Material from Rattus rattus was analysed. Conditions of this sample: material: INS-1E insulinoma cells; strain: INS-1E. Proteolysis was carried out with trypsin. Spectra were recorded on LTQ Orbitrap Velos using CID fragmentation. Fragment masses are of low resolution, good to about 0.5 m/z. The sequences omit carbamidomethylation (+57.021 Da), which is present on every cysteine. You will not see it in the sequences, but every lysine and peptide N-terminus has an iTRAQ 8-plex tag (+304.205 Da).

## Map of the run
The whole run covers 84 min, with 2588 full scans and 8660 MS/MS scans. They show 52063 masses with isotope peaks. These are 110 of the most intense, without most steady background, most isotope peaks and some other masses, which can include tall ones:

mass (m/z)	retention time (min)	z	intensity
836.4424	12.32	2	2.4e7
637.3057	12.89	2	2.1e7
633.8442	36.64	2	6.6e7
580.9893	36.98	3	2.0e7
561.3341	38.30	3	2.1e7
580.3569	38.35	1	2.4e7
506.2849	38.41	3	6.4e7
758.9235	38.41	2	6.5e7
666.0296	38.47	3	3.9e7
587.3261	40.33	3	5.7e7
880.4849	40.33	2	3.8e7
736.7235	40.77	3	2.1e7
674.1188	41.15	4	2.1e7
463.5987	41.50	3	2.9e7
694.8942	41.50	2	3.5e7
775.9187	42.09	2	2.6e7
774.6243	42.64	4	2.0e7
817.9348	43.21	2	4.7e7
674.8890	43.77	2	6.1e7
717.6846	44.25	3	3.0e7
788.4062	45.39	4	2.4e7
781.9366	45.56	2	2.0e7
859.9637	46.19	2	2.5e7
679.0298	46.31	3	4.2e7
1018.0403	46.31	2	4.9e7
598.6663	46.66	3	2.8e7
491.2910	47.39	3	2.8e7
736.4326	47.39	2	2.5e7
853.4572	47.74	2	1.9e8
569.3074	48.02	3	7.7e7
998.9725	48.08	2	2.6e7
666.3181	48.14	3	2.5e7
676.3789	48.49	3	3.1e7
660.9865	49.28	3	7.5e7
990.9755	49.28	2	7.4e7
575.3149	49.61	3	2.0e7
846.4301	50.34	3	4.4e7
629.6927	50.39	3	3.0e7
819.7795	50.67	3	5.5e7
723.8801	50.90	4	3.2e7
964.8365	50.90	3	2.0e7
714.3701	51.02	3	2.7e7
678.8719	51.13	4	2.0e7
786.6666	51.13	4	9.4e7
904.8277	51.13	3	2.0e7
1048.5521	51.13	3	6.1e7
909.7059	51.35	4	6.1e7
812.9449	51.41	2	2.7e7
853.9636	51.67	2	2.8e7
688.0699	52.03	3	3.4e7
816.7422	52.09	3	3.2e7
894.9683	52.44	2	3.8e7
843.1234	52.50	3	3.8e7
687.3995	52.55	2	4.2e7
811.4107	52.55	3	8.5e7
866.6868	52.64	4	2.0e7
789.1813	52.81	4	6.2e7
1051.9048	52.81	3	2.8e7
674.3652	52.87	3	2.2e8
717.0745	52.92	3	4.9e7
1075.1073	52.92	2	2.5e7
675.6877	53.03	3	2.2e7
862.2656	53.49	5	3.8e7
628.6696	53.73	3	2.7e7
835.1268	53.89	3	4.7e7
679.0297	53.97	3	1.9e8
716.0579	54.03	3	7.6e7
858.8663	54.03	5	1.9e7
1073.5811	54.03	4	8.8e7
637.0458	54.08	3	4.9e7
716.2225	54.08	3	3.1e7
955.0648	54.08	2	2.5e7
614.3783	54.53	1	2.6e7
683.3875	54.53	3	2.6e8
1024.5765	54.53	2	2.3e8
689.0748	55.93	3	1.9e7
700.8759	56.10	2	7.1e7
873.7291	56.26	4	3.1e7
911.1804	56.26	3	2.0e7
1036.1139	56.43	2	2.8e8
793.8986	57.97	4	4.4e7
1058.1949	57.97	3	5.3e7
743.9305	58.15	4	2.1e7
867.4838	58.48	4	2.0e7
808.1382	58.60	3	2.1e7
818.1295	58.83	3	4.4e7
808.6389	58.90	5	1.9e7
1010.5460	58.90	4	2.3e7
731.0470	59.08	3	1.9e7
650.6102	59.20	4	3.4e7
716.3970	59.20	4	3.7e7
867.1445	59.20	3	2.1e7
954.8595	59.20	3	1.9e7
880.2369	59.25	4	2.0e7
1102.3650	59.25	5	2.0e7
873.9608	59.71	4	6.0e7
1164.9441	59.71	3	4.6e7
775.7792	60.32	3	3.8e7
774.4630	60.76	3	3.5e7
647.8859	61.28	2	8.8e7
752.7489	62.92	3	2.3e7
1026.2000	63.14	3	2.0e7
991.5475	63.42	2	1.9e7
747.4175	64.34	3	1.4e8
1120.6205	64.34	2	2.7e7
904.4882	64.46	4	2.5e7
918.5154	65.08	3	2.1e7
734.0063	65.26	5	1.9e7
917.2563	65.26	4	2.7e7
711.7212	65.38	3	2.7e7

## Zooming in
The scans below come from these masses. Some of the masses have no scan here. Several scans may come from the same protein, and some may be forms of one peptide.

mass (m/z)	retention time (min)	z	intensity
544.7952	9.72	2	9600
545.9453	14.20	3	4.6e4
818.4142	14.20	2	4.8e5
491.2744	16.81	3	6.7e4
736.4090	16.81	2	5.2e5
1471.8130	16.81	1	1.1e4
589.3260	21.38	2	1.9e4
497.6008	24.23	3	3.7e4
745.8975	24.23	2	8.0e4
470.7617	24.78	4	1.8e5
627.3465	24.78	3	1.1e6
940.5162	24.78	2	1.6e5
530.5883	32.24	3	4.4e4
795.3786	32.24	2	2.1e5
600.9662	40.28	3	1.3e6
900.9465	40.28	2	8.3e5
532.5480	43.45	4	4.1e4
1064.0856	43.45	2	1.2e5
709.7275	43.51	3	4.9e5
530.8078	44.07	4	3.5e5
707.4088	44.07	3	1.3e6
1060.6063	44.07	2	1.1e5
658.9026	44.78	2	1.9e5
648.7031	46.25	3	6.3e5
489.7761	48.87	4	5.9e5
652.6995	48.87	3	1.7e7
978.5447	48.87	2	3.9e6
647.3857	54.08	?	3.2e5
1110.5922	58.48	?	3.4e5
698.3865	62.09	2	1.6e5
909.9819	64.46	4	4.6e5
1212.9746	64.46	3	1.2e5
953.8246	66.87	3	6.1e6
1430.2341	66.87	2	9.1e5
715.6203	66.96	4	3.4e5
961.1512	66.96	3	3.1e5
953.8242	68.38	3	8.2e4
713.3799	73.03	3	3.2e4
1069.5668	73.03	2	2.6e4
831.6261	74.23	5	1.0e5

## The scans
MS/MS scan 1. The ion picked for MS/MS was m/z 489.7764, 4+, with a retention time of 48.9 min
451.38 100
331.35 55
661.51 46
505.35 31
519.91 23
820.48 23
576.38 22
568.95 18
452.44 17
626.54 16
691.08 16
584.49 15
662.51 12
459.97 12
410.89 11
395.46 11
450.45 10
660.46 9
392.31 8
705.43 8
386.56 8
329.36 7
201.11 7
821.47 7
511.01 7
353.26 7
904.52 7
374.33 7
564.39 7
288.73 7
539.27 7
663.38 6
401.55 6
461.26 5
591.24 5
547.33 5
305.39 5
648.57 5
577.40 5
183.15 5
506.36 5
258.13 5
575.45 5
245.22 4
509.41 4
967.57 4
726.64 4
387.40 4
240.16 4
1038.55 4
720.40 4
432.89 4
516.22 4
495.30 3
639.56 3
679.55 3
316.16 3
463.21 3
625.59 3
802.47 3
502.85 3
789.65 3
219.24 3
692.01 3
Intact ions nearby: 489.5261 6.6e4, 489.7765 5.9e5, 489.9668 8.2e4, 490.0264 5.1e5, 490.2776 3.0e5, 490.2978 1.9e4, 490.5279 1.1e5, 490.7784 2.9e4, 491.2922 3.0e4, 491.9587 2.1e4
Peak identities:
mz,ion
451.38,y(1) +K
564.39,y(2) +I
661.51,y(3) +P
331.35,y(3)++
789.65,y(4) +Q
395.46,y(4)++
459.97,y(5)++ +E
495.30,y(6)++ +A
568.95,y(7)++ +F
626.54,y(8)++ +D
691.08,y(9)++ +E
392.31,b(1) +S
505.35,b(2) +L
576.38,b(3) +A
705.43,b(4) +E
820.48,b(5) +D
410.89,b(5)++
967.57,b(6) +F
1038.55,b(7) +A
519.91,b(7)++
584.49,b(8)++ +E
802.47,b(5)-H2O
452.44,y(1) M+1
506.36,b(2) M+1
577.40,b(3) M+1
662.51,y(3) M+1
821.47,b(5) M+1
First choice: SLAEDFAEQPIK [99%]
Protein: Hypoxia up-regulated protein 1 (Hyou1, Q63617, Rattus norvegicus)

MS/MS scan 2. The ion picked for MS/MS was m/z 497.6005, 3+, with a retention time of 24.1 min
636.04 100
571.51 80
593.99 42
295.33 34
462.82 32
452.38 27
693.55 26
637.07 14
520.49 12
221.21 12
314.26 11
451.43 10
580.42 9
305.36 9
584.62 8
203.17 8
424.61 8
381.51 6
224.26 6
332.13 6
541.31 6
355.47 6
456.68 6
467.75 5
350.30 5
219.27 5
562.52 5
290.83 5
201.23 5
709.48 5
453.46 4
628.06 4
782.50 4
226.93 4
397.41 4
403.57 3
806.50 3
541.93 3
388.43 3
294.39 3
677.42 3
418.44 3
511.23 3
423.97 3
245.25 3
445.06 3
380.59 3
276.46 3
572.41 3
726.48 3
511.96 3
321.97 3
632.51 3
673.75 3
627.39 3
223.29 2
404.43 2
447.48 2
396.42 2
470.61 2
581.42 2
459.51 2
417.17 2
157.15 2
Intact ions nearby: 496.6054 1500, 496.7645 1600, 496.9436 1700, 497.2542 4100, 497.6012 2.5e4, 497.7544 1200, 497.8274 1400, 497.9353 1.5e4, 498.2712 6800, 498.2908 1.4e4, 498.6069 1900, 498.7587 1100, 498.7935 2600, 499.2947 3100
Peak identities:
mz,ion
221.21,y(2) +DS
350.30,y(3) +E
782.50,y(4) +K
520.49,y(6)++ +QE
452.38,b(1) +F
580.42,b(2) +Q
709.48,b(3) +E
571.51,b(4)++ +K
636.04,b(5)++ +E
693.55,b(6)++ +D
203.17,y(2)-H2O
453.46,b(1) M+1
581.42,b(2) M+1
First choice: FQEKEDS [99%]
Protein: DNA-directed RNA polymerase I subunit RPA12 (Polr1h, Q6MFY5, Rattus norvegicus)

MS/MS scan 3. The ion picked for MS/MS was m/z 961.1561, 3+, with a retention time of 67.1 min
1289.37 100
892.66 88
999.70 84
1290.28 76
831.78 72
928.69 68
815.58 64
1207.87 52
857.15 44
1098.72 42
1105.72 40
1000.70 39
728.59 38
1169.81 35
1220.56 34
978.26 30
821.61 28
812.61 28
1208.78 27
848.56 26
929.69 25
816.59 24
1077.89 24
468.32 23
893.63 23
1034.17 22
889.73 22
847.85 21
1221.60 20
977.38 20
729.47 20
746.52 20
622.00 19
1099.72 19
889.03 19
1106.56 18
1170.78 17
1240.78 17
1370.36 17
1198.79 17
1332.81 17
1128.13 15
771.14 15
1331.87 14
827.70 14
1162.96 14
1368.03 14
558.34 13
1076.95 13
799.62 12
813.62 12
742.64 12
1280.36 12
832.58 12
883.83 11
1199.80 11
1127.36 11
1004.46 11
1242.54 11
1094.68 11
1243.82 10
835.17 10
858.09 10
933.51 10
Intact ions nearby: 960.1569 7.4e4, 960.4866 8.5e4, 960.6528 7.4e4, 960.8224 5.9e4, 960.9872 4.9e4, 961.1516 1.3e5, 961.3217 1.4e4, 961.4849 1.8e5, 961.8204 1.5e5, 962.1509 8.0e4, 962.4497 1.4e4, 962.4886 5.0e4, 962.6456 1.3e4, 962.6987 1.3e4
Peak identities: none
First choice: unidentified

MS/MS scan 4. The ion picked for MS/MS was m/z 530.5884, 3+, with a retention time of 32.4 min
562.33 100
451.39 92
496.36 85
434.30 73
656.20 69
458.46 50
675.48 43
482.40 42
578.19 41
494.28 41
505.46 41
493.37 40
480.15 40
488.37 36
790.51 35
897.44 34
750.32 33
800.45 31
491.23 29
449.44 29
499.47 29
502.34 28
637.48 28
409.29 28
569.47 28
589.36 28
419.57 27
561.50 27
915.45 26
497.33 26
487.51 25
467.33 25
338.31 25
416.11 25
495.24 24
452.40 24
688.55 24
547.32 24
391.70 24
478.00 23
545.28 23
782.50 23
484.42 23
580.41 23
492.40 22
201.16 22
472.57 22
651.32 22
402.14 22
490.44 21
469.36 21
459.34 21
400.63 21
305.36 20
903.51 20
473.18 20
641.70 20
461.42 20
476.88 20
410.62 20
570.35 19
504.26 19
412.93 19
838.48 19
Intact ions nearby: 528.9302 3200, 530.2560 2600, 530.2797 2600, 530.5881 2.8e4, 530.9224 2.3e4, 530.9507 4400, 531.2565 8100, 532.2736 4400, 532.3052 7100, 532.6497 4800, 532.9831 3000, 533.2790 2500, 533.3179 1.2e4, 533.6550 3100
Peak identities:
mz,ion
409.29,y(3) +FSR
496.36,y(4) +S
800.45,y(7) +GSC
915.45,y(8) +D
458.46,y(8)++
434.30,b(1) +E
562.33,b(2) +Q
675.48,b(3) +L
790.51,b(4) +D
656.20,y(5) or b(9)-H2O++
497.33,y(4) M+1
First choice: EQLDGSCSFSR [99%]
Protein: Cap binding complex dependent translation initiation factor (Ctif, D3ZD47, Rattus norvegicus)

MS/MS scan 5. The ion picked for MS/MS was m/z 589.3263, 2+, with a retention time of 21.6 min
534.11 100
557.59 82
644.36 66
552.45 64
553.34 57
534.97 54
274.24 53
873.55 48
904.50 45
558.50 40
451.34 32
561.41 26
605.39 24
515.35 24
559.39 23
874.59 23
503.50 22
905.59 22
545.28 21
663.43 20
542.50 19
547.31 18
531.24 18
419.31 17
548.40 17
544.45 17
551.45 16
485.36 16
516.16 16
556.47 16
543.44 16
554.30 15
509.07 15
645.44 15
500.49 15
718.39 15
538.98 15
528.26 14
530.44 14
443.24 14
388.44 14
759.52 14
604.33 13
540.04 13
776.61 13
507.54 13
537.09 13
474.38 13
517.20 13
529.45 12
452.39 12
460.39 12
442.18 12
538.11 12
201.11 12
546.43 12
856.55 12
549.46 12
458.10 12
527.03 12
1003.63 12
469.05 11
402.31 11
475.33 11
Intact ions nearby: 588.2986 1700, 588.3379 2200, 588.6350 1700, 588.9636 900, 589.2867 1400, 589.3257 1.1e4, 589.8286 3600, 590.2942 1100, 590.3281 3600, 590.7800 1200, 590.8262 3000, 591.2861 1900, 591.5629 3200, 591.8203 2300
Peak identities:
mz,ion
274.24,y(2) +VR
460.39,y(4) +GE
644.36,y(6) +AI
759.52,y(7) +D
419.31,b(1) +N
605.39,b(3) +DA
718.39,b(4) +I
904.50,b(6) +GE
1003.63,b(7) +V
443.24,y(4)-NH3
645.44,y(6) M+1
905.59,b(6) M+1
First choice: NDAIGEVR [99%]
Protein: Synaptotagmin-5 (Syt5, P47861, Rattus norvegicus)

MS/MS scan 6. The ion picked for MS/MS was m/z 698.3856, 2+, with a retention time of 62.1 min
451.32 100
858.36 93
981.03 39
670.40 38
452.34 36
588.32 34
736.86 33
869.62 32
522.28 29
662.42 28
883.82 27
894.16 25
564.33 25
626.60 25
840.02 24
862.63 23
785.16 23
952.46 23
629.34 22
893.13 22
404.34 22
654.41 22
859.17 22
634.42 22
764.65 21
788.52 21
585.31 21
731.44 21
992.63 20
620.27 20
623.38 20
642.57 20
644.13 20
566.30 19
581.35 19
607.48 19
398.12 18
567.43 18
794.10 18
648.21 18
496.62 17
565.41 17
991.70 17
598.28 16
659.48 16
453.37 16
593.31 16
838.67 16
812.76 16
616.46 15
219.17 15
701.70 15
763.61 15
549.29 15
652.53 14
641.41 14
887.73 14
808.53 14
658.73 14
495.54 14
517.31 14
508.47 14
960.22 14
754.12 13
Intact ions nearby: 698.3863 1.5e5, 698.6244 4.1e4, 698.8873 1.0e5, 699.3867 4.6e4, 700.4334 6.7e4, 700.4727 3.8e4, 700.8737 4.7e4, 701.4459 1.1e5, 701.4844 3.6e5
Peak identities: none
First choice: no confident match

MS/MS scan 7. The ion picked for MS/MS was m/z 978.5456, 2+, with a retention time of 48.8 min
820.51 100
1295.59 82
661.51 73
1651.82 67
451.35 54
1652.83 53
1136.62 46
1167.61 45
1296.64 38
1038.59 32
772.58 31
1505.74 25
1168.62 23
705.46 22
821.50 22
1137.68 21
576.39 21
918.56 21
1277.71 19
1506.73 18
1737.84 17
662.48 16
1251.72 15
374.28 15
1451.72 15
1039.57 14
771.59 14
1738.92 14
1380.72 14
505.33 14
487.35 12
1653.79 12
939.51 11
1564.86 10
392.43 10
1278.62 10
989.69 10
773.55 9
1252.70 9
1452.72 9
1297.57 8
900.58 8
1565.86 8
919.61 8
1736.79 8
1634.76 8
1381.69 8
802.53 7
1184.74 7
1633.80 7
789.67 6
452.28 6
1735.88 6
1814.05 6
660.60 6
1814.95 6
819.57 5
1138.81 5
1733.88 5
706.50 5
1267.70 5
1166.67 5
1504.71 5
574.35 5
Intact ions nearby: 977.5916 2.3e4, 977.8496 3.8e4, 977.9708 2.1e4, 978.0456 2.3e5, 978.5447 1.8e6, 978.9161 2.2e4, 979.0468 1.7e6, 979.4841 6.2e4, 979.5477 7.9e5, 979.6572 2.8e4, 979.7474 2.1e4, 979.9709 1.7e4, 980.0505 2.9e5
Same neutral mass as scan 1, at another charge and at about the same time. Shared peaks include scan 1's b(2), b(3), b(4), b(5), b(7), y(1), y(3) and y(4).
Peak identities:
mz,ion
451.35,y(1) +K
661.51,y(3) +PI
789.67,y(4) +Q
918.56,y(5) +E
989.69,y(6) +A
1136.62,y(7) +F
1251.72,y(8) +D
1380.72,y(9) +E
1451.72,y(10) +A
1564.86,y(11) +L
392.43,b(1) +S
505.33,b(2) +L
576.39,b(3) +A
705.46,b(4) +E
820.51,b(5) +D
1038.59,b(7) +FA
1167.61,b(8) +E
1295.59,b(9) +Q
1505.74,b(11) +PI
771.59,y(4)-H2O
900.58,y(5)-H2O
487.35,b(2)-H2O
802.53,b(5)-H2O
1277.71,b(9)-H2O
939.51,a(6)
1267.70,a(9)
452.28,y(1) M+1
662.48,y(3) M+1
706.50,b(4) M+1
821.50,b(5) M+1
919.61,y(5) M+1
1039.57,b(7) M+1
1137.68,y(7) M+1
1168.62,b(8) M+1
1252.70,y(8) M+1
1296.64,b(9) M+1
1381.69,y(9) M+1
1452.72,y(10) M+1
1506.73,b(11) M+1
1565.86,y(11) M+1
First choice: SLAEDFAEQPIK [99%]
Protein: Hypoxia up-regulated protein 1 (Hyou1, Q63617, Rattus norvegicus)

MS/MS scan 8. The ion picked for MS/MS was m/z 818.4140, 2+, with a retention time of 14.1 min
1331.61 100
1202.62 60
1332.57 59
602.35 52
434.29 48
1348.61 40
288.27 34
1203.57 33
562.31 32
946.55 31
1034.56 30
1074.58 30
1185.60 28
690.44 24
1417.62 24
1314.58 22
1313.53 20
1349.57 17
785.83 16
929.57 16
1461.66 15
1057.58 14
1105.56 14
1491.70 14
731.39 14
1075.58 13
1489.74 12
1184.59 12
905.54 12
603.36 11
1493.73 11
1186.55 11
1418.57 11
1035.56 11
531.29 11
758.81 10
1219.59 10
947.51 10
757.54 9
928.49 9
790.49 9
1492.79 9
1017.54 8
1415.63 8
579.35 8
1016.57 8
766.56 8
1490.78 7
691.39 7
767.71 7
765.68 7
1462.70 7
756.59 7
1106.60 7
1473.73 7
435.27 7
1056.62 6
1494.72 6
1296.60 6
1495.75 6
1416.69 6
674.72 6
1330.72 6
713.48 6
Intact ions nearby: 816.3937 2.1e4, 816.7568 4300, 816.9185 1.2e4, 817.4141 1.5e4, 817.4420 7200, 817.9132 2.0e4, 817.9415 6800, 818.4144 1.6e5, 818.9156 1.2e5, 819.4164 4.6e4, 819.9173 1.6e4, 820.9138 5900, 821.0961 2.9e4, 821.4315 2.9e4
Peak identities:
mz,ion
288.27,y(2) +LR
531.29,y(4) +NE
602.35,y(5) +A
731.39,y(6) +E
946.55,y(8) +QS
1074.58,y(9) +Q
1202.62,y(10) +Q
434.29,b(1) +E
562.31,b(2) +Q
690.44,b(3) +Q
905.54,b(5) +QS
1034.56,b(6) +E
1105.56,b(7) +A
1219.59,b(8) +N
1348.61,b(9) +E
1461.66,b(10) +L
713.48,y(6)-H2O
928.49,y(8)-H2O
1056.62,y(9)-H2O
1057.58,y(9)-NH3
1184.59,y(10)-H2O
1185.60,y(10)-NH3
1016.57,b(6)-H2O
1017.54,b(6)-NH3
1330.72,b(9)-H2O
1331.61,b(9)-NH3
790.49,a(4)
435.27,b(1) M+1
603.36,y(5) M+1
691.39,b(3) M+1
947.51,y(8) M+1
1035.56,b(6) M+1
1075.58,y(9) M+1
1106.60,b(7) M+1
1186.55,y(10)-NH3 M+1
1203.57,y(10) M+1
1332.57,b(9)-NH3 M+1
1349.57,b(9) M+1
1462.70,b(10) M+1
First choice: EQQQSEANELR [99%]
Protein: G kinase-anchoring protein 1 (Gkap1, Q5XIG5, Rattus norvegicus)

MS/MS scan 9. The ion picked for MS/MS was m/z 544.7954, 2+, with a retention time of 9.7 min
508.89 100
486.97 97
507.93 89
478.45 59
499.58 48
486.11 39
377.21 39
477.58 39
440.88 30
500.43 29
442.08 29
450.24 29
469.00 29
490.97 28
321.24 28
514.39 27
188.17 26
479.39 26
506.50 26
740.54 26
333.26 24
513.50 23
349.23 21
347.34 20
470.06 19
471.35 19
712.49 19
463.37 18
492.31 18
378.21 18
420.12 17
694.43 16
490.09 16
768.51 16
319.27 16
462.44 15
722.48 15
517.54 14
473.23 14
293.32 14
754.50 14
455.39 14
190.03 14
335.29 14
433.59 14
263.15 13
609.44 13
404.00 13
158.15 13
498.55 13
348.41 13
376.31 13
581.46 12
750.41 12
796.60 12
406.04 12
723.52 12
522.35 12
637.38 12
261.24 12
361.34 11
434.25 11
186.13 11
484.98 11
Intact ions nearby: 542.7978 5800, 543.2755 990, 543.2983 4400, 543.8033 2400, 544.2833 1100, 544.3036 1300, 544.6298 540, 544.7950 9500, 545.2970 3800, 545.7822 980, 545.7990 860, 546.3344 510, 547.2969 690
Peak identities: none
First choice: no confident match

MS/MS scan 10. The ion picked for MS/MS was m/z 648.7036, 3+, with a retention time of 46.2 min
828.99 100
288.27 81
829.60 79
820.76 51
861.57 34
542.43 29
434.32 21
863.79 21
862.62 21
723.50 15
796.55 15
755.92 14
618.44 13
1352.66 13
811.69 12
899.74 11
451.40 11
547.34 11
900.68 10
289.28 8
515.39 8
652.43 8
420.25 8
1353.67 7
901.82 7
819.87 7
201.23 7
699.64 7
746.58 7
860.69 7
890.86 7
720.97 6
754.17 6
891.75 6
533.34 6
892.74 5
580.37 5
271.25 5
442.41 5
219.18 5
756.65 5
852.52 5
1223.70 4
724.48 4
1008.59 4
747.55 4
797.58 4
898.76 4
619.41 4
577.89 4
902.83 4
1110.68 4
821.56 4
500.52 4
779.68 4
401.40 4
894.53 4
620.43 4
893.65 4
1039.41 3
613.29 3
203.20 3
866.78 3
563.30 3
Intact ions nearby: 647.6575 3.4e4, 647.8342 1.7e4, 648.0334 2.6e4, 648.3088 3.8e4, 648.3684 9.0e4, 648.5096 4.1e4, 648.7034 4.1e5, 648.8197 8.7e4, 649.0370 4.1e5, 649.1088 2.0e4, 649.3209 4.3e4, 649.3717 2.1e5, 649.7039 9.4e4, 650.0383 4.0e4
Peak identities:
mz,ion
288.27,y(2) +LR
542.43,y(6)++
699.64,y(9)++ +AQD
755.92,y(10)++ +I
434.32,b(1) +E
547.34,b(2) +I
618.44,b(3) +A
746.58,b(4) +Q
861.57,b(5) +D
1008.59,b(6) +F
720.97,b(7)++ +K
828.99,b(9)++ +TD
271.25,y(2)-NH3
533.34,y(6)-H2O++
619.41,b(3) M+1
747.55,b(4) M+1
862.62,b(5) M+1
First choice: EIAQDFKTDLR [99%]
Protein: Histone H3 (H3c13, A6KLN8, Rattus norvegicus) (or a close relative)

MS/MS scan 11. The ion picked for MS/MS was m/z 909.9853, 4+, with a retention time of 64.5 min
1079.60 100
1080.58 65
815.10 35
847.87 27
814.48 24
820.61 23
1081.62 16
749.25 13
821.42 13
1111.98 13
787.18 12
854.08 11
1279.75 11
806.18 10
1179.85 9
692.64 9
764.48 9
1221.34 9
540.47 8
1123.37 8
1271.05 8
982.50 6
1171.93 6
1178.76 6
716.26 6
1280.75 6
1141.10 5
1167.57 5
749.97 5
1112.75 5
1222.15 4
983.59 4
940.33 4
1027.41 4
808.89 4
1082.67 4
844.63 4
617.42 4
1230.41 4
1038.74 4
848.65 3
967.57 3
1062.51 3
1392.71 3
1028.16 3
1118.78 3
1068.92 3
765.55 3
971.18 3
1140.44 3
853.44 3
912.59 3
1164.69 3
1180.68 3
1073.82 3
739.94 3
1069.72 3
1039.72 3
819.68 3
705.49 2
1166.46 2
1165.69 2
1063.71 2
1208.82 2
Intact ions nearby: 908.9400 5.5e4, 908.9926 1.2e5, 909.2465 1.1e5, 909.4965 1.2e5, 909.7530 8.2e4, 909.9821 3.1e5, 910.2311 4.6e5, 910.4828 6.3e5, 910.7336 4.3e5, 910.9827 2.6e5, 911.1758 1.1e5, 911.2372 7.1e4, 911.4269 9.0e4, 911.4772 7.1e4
Against scan 1, this peptide measures about 1680.84 Da heavier. Recurring here: scan 1's b(4), b(5) and b(6). Shifted by that mass, divided by the ion's charge: scan 1's y(3)++ to 1171.93 (y(18)++ here).
Peak identities:
mz,ion
617.42,y(5)
764.48,y(6) +F
982.50,y(8) +AF
1079.60,y(9) +P
540.47,y(9)++
1178.76,y(10) +V
1279.75,y(11) +T
749.25,y(17)+++
1171.93,y(18)++ +P
705.49,b(4)
820.61,b(5) +D
967.57,b(6) +F
1073.82,b(14)++
1179.85,b(16)++ +VI
1230.41,b(17)++ +T
1221.34,b(17)-H2O++
765.55,y(6) M+1
821.42,b(5) M+1
983.59,y(8) M+1
1080.58,y(9) M+1
1280.75,y(11) M+1
First choice: SLAEDFAEQPIKDAVITVPAFFNQAER plus a sodium ion in place of a proton (+21.982 Da), site not determined [90%]
Protein: Hypoxia up-regulated protein 1 (Hyou1, Q63617, Rattus norvegicus)

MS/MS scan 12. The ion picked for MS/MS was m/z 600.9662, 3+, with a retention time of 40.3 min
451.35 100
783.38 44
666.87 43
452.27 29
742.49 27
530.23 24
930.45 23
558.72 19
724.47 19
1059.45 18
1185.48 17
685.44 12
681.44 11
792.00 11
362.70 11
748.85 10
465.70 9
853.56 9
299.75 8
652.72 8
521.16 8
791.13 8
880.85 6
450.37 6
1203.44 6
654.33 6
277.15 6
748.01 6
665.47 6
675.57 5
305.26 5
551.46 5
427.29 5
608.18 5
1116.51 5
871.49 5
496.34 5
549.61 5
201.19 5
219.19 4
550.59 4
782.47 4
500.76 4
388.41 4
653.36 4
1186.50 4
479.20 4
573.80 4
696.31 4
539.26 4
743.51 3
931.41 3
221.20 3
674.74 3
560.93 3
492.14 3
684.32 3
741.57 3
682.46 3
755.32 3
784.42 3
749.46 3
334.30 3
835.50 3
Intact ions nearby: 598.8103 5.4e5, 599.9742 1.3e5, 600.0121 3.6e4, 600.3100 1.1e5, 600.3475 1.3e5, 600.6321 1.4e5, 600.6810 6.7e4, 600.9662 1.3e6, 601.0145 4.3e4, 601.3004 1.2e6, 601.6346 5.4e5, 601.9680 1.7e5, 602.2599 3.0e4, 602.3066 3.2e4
Peak identities:
mz,ion
451.35,y(1) +K
299.75,y(2)++ +F
685.44,y(3) +S
742.49,y(4) +G
871.49,y(5) +E
539.26,b(2) +M[Oxidation]S
654.33,b(3) +D
783.38,b(4) +E
930.45,b(5) +F
465.70,b(5)++
1059.45,b(6) +E
530.23,b(6)++
1116.51,b(7) +G
558.72,b(7)++
1203.44,b(8) +S
724.47,y(4)-H2O
853.56,y(5)-H2O
1185.48,b(8)-H2O
743.51,y(4) M+1
784.42,b(4) M+1
931.41,b(5) M+1
1186.50,b(8)-H2O M+1
First choice: M[Oxidation]SDEFEGSFK [99%]
Protein: Bcl2-associated agonist of cell death (Bad, O35147, Rattus norvegicus)

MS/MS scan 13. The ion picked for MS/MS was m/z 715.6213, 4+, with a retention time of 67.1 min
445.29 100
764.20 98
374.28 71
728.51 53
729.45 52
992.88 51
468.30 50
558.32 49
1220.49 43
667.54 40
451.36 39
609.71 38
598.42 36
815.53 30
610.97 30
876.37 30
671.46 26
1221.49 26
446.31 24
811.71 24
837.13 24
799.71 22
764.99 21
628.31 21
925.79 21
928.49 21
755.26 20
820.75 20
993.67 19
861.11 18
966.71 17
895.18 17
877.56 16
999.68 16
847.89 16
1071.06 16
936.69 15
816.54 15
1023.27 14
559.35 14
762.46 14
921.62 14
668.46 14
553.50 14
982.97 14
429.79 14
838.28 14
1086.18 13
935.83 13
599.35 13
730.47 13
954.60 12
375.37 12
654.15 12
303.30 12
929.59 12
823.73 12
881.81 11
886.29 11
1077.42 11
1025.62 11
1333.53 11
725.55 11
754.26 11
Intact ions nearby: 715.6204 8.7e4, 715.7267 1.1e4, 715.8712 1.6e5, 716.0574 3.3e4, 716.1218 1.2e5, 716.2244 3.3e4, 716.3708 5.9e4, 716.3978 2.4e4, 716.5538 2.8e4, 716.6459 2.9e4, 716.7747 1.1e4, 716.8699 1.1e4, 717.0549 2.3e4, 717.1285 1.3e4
Peak identities:
mz,ion
303.30,y(2) +QR
374.28,y(3) +A
445.29,y(4) +A
558.32,y(5) +L
671.46,y(6) +L
728.51,y(7) +G
815.53,y(8) +S
928.49,y(9) +L
999.68,y(10) +A
764.20,y(16)++
820.75,y(17)++ +I
935.83,y(19)++ +DD
992.88,y(20)++ +N
468.30,b(1) +Y
628.31,b(2) +C
876.37,b(4) +TF
1220.49,b(7) +NDD
667.54,b(8)++ +I
966.71,b(15)++
1023.27,b(16)++ +L
837.13,b(12)-H2O++
1086.18,b(18)-H2O++
375.37,y(3) M+1
446.31,y(4) M+1
559.35,y(5) M+1
816.54,y(8) M+1
877.56,b(4) M+1
929.59,y(9) M+1
1221.49,b(7) M+1
First choice: YCTFNDDIQGTAAVALSGLLAAQR [99%]
Protein: Malic enzyme (Me2, A0A0G2K502, Rattus norvegicus)

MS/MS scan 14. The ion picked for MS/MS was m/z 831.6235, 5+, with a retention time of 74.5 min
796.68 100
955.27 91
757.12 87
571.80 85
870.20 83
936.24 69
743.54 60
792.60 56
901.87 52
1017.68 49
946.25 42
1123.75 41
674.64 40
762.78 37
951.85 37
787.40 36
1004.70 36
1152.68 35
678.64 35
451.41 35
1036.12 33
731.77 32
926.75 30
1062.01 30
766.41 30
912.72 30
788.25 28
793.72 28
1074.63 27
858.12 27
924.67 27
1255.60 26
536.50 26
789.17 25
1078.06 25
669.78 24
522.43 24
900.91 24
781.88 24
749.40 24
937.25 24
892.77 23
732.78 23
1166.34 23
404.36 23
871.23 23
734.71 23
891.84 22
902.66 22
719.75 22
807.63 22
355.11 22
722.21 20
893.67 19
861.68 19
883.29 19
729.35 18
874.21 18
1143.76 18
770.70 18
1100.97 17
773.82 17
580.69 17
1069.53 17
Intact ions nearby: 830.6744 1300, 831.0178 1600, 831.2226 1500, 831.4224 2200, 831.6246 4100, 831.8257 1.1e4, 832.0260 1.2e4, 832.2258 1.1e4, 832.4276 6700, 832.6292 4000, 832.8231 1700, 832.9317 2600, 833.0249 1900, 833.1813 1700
Peak identities:
mz,ion
451.41,y(1) +K
522.43,y(2) +A
674.64,y(9)++
796.68,y(11)++ +ED
870.20,y(12)++ +F
926.75,y(13)++ +L
955.27,y(14)++ +G
1004.70,y(15)++ +V
858.12,y(20)+++
1255.60,b(9)
1017.68,b(16)++
1123.75,b(18)++ +LV
924.67,b(6) or y(22)+++
First choice: FQSSAVM[Oxidation]ALQEASEAYLVGLFEDTNLCAIH[Oxidation]AK [35%]
Protein: Histone H3 (H3c13, A6KLN8, Rattus norvegicus), if the peptide is right

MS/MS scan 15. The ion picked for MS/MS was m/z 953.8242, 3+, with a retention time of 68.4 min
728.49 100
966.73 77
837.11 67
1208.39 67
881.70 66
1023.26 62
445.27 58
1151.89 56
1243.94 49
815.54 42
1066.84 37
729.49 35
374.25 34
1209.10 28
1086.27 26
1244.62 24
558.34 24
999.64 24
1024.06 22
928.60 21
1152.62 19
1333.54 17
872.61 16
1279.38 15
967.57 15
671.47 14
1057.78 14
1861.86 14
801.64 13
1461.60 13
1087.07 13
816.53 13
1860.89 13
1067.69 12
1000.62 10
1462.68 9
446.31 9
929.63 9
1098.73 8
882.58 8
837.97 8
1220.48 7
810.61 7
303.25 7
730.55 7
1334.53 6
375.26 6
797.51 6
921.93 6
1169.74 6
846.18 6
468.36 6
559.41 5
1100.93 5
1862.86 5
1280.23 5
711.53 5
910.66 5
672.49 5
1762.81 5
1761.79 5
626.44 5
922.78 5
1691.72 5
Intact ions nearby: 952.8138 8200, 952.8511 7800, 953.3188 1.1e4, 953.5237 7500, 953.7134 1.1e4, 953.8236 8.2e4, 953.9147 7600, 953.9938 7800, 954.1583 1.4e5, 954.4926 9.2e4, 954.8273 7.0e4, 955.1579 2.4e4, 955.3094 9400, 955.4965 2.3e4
The same neutral mass as scan 13, at another charge. Shared peaks include that scan's y(3), y(4), y(5), y(6), y(7), y(8), y(9) and y(10).
Peak identities:
mz,ion
303.25,y(2) +QR
374.25,y(3) +A
445.27,y(4) +A
558.34,y(5) +L
671.47,y(6) +L
728.49,y(7) +G
815.54,y(8) +S
928.60,y(9) +L
999.64,y(10) +A
1098.73,y(11) +V
1169.74,y(12) +A
468.36,b(1) +Y
1220.48,b(7)
1333.54,b(8) +I
1461.60,b(9) +Q
846.18,b(12)++ +GTA
1761.79,b(13) +A
881.70,b(13)++
1860.89,b(14) +V
966.73,b(15)++ +A
1023.26,b(16)++ +L
1066.84,b(17)++ +S
1151.89,b(19)++ +GL
1208.39,b(20)++ +L
1243.94,b(21)++ +A
1279.38,b(22)++ +A
797.51,y(8)-H2O
910.66,y(9)-H2O
1152.62,y(12)-NH3
837.11,b(12)-H2O++
872.61,b(13)-H2O++
921.93,b(14)-H2O++
1086.27,b(18)-H2O++
1057.78,b(17)-H2O++ or y(21)-NH3++
375.26,y(3) M+1
446.31,y(4) M+1
559.41,y(5) M+1
672.49,y(6) M+1
816.53,y(8) M+1
929.63,y(9) M+1
1000.62,y(10) M+1
1334.53,b(8) M+1
1462.68,b(9) M+1
1762.81,b(13) M+1
1861.86,b(14) M+1
First choice: YCTFNDDIQGTAAVALSGLLAAQR [99%]
Protein: Malic enzyme (Me2, A0A0G2K502, Rattus norvegicus)

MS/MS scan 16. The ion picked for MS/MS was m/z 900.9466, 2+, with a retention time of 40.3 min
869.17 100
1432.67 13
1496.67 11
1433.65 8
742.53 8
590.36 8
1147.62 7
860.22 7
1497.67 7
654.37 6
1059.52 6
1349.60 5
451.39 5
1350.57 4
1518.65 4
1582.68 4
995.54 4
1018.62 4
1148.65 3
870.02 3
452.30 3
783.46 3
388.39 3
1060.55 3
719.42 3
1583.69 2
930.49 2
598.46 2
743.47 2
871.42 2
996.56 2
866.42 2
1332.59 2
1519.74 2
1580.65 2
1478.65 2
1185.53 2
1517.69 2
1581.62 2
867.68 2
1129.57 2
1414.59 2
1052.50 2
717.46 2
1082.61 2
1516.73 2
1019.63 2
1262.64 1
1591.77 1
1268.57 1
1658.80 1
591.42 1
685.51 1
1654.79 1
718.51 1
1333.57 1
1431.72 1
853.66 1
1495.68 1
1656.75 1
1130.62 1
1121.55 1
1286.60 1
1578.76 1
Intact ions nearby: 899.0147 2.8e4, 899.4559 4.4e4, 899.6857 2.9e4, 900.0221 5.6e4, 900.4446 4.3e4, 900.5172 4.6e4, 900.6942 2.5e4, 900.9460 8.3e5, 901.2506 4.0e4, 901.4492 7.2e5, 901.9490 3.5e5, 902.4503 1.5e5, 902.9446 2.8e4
Same neutral mass as scan 12, in a different charge state and at about the same time. Recurring here: scan 12's b(3), b(4), b(5), b(6), y(1), y(3), y(4) and y(5).
Peak identities:
mz,ion
451.39,y(1) +K
598.46,y(2) +F
685.51,y(3) +S
742.53,y(4) +G
871.42,y(5) +E
1018.62,y(6) +F
1147.62,y(7) +E
1349.60,y(9) +SD
452.30,b(1) +M[Oxidation]
654.37,b(3) +SD
783.46,b(4) +E
930.49,b(5) +F
1059.52,b(6) +E
743.47,y(4) M+1
1019.63,y(6) M+1
1060.55,b(6) M+1
1148.65,y(7) M+1
First choice: M[Oxidation]SDEFEGSFK [99%]
Protein: Bcl2-associated agonist of cell death (Bad, O35147, Rattus norvegicus)

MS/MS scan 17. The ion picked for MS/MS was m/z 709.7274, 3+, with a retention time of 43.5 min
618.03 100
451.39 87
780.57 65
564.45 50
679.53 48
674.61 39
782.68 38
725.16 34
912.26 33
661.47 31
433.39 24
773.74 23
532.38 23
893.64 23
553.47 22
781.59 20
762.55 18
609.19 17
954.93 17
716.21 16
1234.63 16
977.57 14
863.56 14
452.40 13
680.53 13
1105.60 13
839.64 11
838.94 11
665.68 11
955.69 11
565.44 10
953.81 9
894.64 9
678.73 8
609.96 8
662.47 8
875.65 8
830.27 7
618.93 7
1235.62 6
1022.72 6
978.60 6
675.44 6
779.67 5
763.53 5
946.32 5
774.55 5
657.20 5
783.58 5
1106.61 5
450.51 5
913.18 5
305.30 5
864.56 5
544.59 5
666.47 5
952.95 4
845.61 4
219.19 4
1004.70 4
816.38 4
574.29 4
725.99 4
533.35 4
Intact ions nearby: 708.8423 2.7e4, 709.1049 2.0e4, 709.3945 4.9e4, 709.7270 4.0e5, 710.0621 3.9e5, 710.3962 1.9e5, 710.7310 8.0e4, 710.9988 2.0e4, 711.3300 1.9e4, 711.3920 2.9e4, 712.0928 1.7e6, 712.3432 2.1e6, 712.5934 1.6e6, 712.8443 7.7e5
Peak identities:
mz,ion
451.39,y(1) +K
564.45,y(2) +L
679.53,y(3) +D
780.57,y(4) +T
893.64,y(5) +L
1022.72,y(6) +E
433.39,b(1) +Q
532.38,b(2) +V
661.47,b(3) +E
762.55,b(4) +T
863.56,b(5) +T
977.57,b(6) +N
1105.60,b(7) +Q
553.47,b(7)++
1234.63,b(8) +E
618.03,b(8)++
674.61,b(9)++ +L
725.16,b(10)++ +T
782.68,b(11)++ +D
875.65,y(5)-H2O
1004.70,y(6)-H2O
845.61,b(5)-H2O
665.68,b(9)-H2O++
716.21,b(10)-H2O++
773.74,b(11)-H2O++
838.94,b(12)++ or y(12)-H2O++
452.40,y(1) M+1
533.35,b(2) M+1
565.44,y(2) M+1
680.53,y(3) M+1
781.59,y(4) M+1
864.56,b(5) M+1
894.64,y(5) M+1
978.60,b(6) M+1
1106.61,b(7) M+1
1235.62,b(8) M+1
First choice: QVETTNQELTDLK [99%]
Protein: A-kinase anchoring protein 9 (Akap9, A0A0G2K548, Rattus norvegicus)

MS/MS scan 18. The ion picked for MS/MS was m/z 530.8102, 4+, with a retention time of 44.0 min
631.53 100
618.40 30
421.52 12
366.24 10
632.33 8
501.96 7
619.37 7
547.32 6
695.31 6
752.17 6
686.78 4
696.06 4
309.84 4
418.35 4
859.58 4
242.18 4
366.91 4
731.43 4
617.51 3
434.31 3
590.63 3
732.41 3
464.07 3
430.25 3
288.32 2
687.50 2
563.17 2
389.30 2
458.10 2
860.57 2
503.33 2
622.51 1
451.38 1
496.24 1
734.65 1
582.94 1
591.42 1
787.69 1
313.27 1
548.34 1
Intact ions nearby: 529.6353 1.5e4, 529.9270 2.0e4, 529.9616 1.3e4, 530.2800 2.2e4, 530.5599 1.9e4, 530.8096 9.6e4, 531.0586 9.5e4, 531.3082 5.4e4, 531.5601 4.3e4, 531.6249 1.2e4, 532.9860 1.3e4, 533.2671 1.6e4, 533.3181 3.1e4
Peak identities:
mz,ion
366.91,y(6)++
631.53,y(8)++ +PK
421.52,y(8)+++
752.17,y(10)++ +LQ
434.31,b(1) +E
547.32,b(2) +L
618.40,b(3) +A
731.43,b(4) +L
366.24,b(4)++
859.58,b(5) +Q
548.34,b(2) M+1
619.37,b(3) M+1
860.57,b(5) M+1
First choice: ELALQPKDDIVDR [99%]
Protein: Glycine--tRNA ligase (Gars1, Q5I0G4, Rattus norvegicus)

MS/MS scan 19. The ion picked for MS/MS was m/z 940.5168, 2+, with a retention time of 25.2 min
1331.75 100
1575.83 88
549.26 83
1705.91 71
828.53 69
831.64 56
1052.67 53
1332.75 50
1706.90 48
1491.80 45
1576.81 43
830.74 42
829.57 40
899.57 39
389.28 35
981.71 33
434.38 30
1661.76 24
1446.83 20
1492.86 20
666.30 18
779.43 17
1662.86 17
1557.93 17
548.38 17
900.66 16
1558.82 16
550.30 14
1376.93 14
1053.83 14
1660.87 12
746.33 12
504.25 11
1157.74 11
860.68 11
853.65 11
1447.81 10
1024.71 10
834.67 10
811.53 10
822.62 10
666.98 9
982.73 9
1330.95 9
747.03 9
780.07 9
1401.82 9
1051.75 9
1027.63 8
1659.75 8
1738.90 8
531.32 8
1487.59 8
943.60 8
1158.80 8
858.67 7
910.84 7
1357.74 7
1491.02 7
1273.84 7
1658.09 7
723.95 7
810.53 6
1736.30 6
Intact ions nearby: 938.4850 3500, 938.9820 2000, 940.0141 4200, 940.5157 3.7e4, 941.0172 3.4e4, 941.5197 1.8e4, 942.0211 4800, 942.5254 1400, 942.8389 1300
Peak identities:
mz,ion
389.28,y(3) +VDR
504.25,y(4) +D
828.53,y(7) +PQV
899.57,y(8) +A
1331.75,y(9) +K
666.30,y(9)++
1446.83,y(10) +D
723.95,y(10)++
434.38,b(1) +E
549.26,b(2) +D
981.71,b(3) +K
1052.67,b(4) +A
1376.93,b(7) +PQV
1491.80,b(8) +D
1705.91,b(10) +VD
853.65,b(10)++
810.53,y(7)-H2O
811.53,y(7)-NH3
531.32,b(2)-H2O
1024.71,a(4)
550.30,b(2) M+1
829.57,y(7) M+1
900.66,y(8) M+1
982.73,b(3) M+1
1053.83,b(4) M+1
1332.75,y(9) M+1
1447.81,y(10) M+1
1492.86,b(8) M+1
1706.90,b(10) M+1
First choice: EDKAPQVDVDR [99%]
Protein: Glycine--tRNA ligase (Gars1, Q5I0G4, Rattus norvegicus)

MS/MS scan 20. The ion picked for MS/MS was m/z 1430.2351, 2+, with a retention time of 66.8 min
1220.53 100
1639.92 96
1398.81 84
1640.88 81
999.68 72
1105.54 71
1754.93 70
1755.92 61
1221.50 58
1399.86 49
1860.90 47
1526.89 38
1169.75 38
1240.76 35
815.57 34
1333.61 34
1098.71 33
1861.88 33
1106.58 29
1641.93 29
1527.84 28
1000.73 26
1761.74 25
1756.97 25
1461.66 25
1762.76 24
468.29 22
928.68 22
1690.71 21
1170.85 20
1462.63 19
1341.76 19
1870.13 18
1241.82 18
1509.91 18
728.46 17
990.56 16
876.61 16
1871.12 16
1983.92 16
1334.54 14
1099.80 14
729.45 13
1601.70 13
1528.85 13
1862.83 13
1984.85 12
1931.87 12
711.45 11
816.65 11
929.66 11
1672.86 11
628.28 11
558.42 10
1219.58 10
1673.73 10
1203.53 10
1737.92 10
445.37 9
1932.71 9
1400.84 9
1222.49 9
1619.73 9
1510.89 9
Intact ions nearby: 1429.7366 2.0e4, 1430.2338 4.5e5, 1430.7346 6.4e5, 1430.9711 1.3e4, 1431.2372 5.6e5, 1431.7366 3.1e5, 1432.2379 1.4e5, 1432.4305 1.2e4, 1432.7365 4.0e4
Same neutral mass as scan 13, at another charge and at about the same time. Shared peaks include that scan's b(4), b(7), y(4), y(5), y(7), y(8), y(9) and y(10).
Peak identities:
mz,ion
445.37,y(4)
558.42,y(5) +L
728.46,y(7) +GL
815.57,y(8) +S
928.68,y(9) +L
999.68,y(10) +A
1098.71,y(11) +V
1169.75,y(12) +A
1240.76,y(13) +A
1341.76,y(14) +T
1398.81,y(15) +G
1526.89,y(16) +Q
1639.92,y(17) +I
1754.93,y(18) +D
1870.13,y(19) +D
1983.92,y(20) +N
468.29,b(1) +Y
628.28,b(2) +C
876.61,b(4) +TF
990.56,b(5) +N
1105.54,b(6) +D
1220.53,b(7) +D
1333.61,b(8) +I
1461.66,b(9) +Q
1619.73,b(11) +GT
1690.71,b(12) +A
1761.74,b(13) +A
1860.90,b(14) +V
1931.87,b(15) +A
1509.91,y(16)-NH3
1737.92,y(18)-NH3
1203.53,b(7)-NH3
1601.70,b(11)-H2O
1672.86,b(12)-H2O
711.45,y(7)-NH3 or b(3)-H2O
816.65,y(8) M+1
929.66,y(9) M+1
1000.73,y(10) M+1
1099.80,y(11) M+1
1106.58,b(6) M+1
1170.85,y(12) M+1
1221.50,b(7) M+1
1241.82,y(13) M+1
1334.54,b(8) M+1
1399.86,y(15) M+1
1462.63,b(9) M+1
1510.89,y(16)-NH3 M+1
1527.84,y(16) M+1
1640.88,y(17) M+1
1755.92,y(18) M+1
1762.76,b(13) M+1
1861.88,b(14) M+1
1871.12,y(19) M+1
1932.71,b(15) M+1
1984.85,y(20) M+1
First choice: YCTFNDDIQGTAAVALSGLLAAQR [99%]
Protein: Malic enzyme (Me2, A0A0G2K502, Rattus norvegicus)

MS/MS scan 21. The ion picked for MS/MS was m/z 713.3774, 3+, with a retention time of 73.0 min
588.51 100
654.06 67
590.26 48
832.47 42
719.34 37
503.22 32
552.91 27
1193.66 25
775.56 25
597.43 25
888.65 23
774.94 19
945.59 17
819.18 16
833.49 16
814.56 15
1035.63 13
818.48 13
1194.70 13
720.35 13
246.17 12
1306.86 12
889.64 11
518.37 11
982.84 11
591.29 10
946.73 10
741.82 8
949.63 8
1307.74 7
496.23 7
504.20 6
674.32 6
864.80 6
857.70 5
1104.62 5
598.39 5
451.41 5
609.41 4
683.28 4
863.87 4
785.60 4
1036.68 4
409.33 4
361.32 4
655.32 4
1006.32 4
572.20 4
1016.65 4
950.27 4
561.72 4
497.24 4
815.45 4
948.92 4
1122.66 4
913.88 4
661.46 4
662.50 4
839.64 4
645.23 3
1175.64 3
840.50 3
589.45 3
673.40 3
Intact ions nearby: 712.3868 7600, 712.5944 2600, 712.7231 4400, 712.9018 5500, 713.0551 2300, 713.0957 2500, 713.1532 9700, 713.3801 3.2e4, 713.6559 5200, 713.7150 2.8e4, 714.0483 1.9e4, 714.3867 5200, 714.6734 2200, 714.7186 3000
Peak identities:
mz,ion
451.41,y(1) +K
889.64,y(4) +FQY
1193.66,y(7) +CSG
654.06,y(9)++ +GG
888.65,b(6)
945.59,b(7) +G
1016.65,y(6)-NH3
814.56,b(5)-NH3
518.37,a(2)
815.45,b(5)-NH3 M+1
1194.70,y(7) M+1
First choice: LQVEGGGCSGFQYK [90%]
Protein: Iron-sulfur cluster assembly 2 homolog, mitochondrial (Isca2, A0A8I5ZSL2, Rattus norvegicus)

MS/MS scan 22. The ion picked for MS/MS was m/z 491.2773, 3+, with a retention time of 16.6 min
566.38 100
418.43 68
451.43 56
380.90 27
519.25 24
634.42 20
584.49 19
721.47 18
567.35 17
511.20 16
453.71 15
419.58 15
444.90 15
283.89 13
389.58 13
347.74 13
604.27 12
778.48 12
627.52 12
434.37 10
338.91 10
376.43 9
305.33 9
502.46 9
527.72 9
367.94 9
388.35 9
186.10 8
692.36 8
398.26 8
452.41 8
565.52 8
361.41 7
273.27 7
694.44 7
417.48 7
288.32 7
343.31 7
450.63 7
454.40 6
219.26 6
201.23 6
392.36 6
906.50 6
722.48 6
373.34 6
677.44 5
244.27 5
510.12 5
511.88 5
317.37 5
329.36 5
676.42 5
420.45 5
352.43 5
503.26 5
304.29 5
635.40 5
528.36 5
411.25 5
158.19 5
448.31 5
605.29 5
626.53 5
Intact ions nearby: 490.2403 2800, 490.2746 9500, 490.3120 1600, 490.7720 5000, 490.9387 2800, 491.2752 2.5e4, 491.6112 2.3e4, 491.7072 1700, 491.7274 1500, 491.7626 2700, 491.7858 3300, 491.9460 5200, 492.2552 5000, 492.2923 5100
Peak identities:
mz,ion
451.43,y(1) +K
566.38,y(2) +D
283.89,y(2)++
694.44,y(3) +Q
347.74,y(3)++
376.43,y(4)++ +G
527.72,y(7)++ +TDS
418.43,b(1) +I
634.42,b(3) +TD
721.47,b(4) +S
361.41,b(4)++
778.48,b(5) +G
906.50,b(6) +Q
453.71,b(6)++
511.20,b(7)++ +D
434.37,y(1)-NH3
676.42,y(3)-H2O
677.44,y(3)-NH3
380.90,b(5)-H2O++
444.90,b(6)-H2O++
502.46,b(7)-H2O++
419.58,b(1) M+1
452.41,y(1) M+1
567.35,y(2) M+1
635.40,b(3) M+1
722.48,b(4) M+1
First choice: ITDSGQDK [99%]
Protein: Zinc finger CCCH-type antiviral protein 1 (Zc3hav1, Q8K3Y6, Rattus norvegicus)

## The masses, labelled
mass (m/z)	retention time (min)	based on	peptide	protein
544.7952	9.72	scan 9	unassigned	-
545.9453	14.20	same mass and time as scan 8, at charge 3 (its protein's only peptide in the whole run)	EQQQSEANELR	Gkap1 (rests on one peptide)
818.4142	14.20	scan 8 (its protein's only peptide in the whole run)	EQQQSEANELR	Gkap1 (rests on one peptide)
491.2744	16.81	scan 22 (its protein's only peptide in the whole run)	ITDSGQDK	Zc3hav1 (rests on one peptide)
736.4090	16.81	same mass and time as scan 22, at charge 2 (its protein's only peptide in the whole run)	ITDSGQDK	Zc3hav1 (rests on one peptide)
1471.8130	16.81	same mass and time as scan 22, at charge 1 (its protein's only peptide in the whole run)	ITDSGQDK	Zc3hav1 (rests on one peptide)
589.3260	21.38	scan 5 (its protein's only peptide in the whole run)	NDAIGEVR	Syt5 (rests on one peptide)
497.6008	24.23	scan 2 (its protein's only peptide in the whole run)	FQEKEDS	Polr1h (rests on one peptide)
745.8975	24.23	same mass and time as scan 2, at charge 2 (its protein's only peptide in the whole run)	FQEKEDS	Polr1h (rests on one peptide)
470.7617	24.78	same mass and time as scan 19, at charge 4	EDKAPQVDVDR	Gars1
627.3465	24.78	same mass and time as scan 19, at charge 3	EDKAPQVDVDR	Gars1
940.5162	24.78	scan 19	EDKAPQVDVDR	Gars1
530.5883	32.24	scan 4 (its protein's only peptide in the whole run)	EQLDGSCSFSR	Ctif (rests on one peptide)
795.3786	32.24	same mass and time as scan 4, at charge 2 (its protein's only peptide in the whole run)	EQLDGSCSFSR	Ctif (rests on one peptide)
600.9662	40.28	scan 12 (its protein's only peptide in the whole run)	M[Oxidation]SDEFEGSFK	Bad (rests on one peptide)
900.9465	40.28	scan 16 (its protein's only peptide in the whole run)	M[Oxidation]SDEFEGSFK	Bad (rests on one peptide)
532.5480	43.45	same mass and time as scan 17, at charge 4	QVETTNQELTDLK	Akap9
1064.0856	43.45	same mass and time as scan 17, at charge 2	QVETTNQELTDLK	Akap9
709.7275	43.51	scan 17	QVETTNQELTDLK	Akap9
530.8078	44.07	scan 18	ELALQPKDDIVDR	Gars1
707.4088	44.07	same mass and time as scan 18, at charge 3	ELALQPKDDIVDR	Gars1
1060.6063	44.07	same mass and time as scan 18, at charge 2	ELALQPKDDIVDR	Gars1
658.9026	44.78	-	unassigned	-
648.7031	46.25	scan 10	EIAQDFKTDLR	H3c13 (or a close relative)
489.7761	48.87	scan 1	SLAEDFAEQPIK	Hyou1
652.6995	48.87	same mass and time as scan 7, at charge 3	SLAEDFAEQPIK	Hyou1
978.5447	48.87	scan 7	SLAEDFAEQPIK	Hyou1
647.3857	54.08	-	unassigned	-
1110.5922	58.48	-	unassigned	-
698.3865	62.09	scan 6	unassigned	-
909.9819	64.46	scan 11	SLAEDFAEQPIKDAVITVPAFFNQAER with a sodium ion in place of a proton (+21.982 Da) (unlocalised)	Hyou1
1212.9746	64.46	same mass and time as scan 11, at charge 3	SLAEDFAEQPIKDAVITVPAFFNQAER + a sodium ion in place of a proton (+21.982 Da) (site open)	Hyou1
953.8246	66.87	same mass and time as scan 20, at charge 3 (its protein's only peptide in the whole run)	YCTFNDDIQGTAAVALSGLLAAQR	Me2 (rests on one peptide)
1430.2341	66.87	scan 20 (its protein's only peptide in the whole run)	YCTFNDDIQGTAAVALSGLLAAQR	Me2 (rests on one peptide)
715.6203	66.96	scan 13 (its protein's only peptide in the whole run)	YCTFNDDIQGTAAVALSGLLAAQR	Me2 (rests on one peptide)
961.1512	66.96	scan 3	unassigned	-
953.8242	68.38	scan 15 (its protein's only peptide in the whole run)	YCTFNDDIQGTAAVALSGLLAAQR	Me2 (rests on one peptide)
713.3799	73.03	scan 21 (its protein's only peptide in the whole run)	LQVEGGGCSGFQYK	Isca2 (rests on one peptide)
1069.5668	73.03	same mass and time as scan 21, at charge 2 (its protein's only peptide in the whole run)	LQVEGGGCSGFQYK	Isca2 (rests on one peptide)
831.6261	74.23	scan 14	FQSSAVM[Oxidation]ALQEASEAYLVGLFEDTNLCAIH[Oxidation]AK (only a guess)	H3c13, if the peptide is right

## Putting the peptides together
- Scans 1, 7 and 11: 2 peptides of Hypoxia up-regulated protein 1 (Hyou1, Q63617, Rattus norvegicus). These scans cover residues 159-185 of its 999 residues.
- Scans 18 and 19: 2 peptides of Glycine--tRNA ligase (Gars1, Q5I0G4, Rattus norvegicus). These scans cover residues 72-82 and 98-110 of its 728 residues.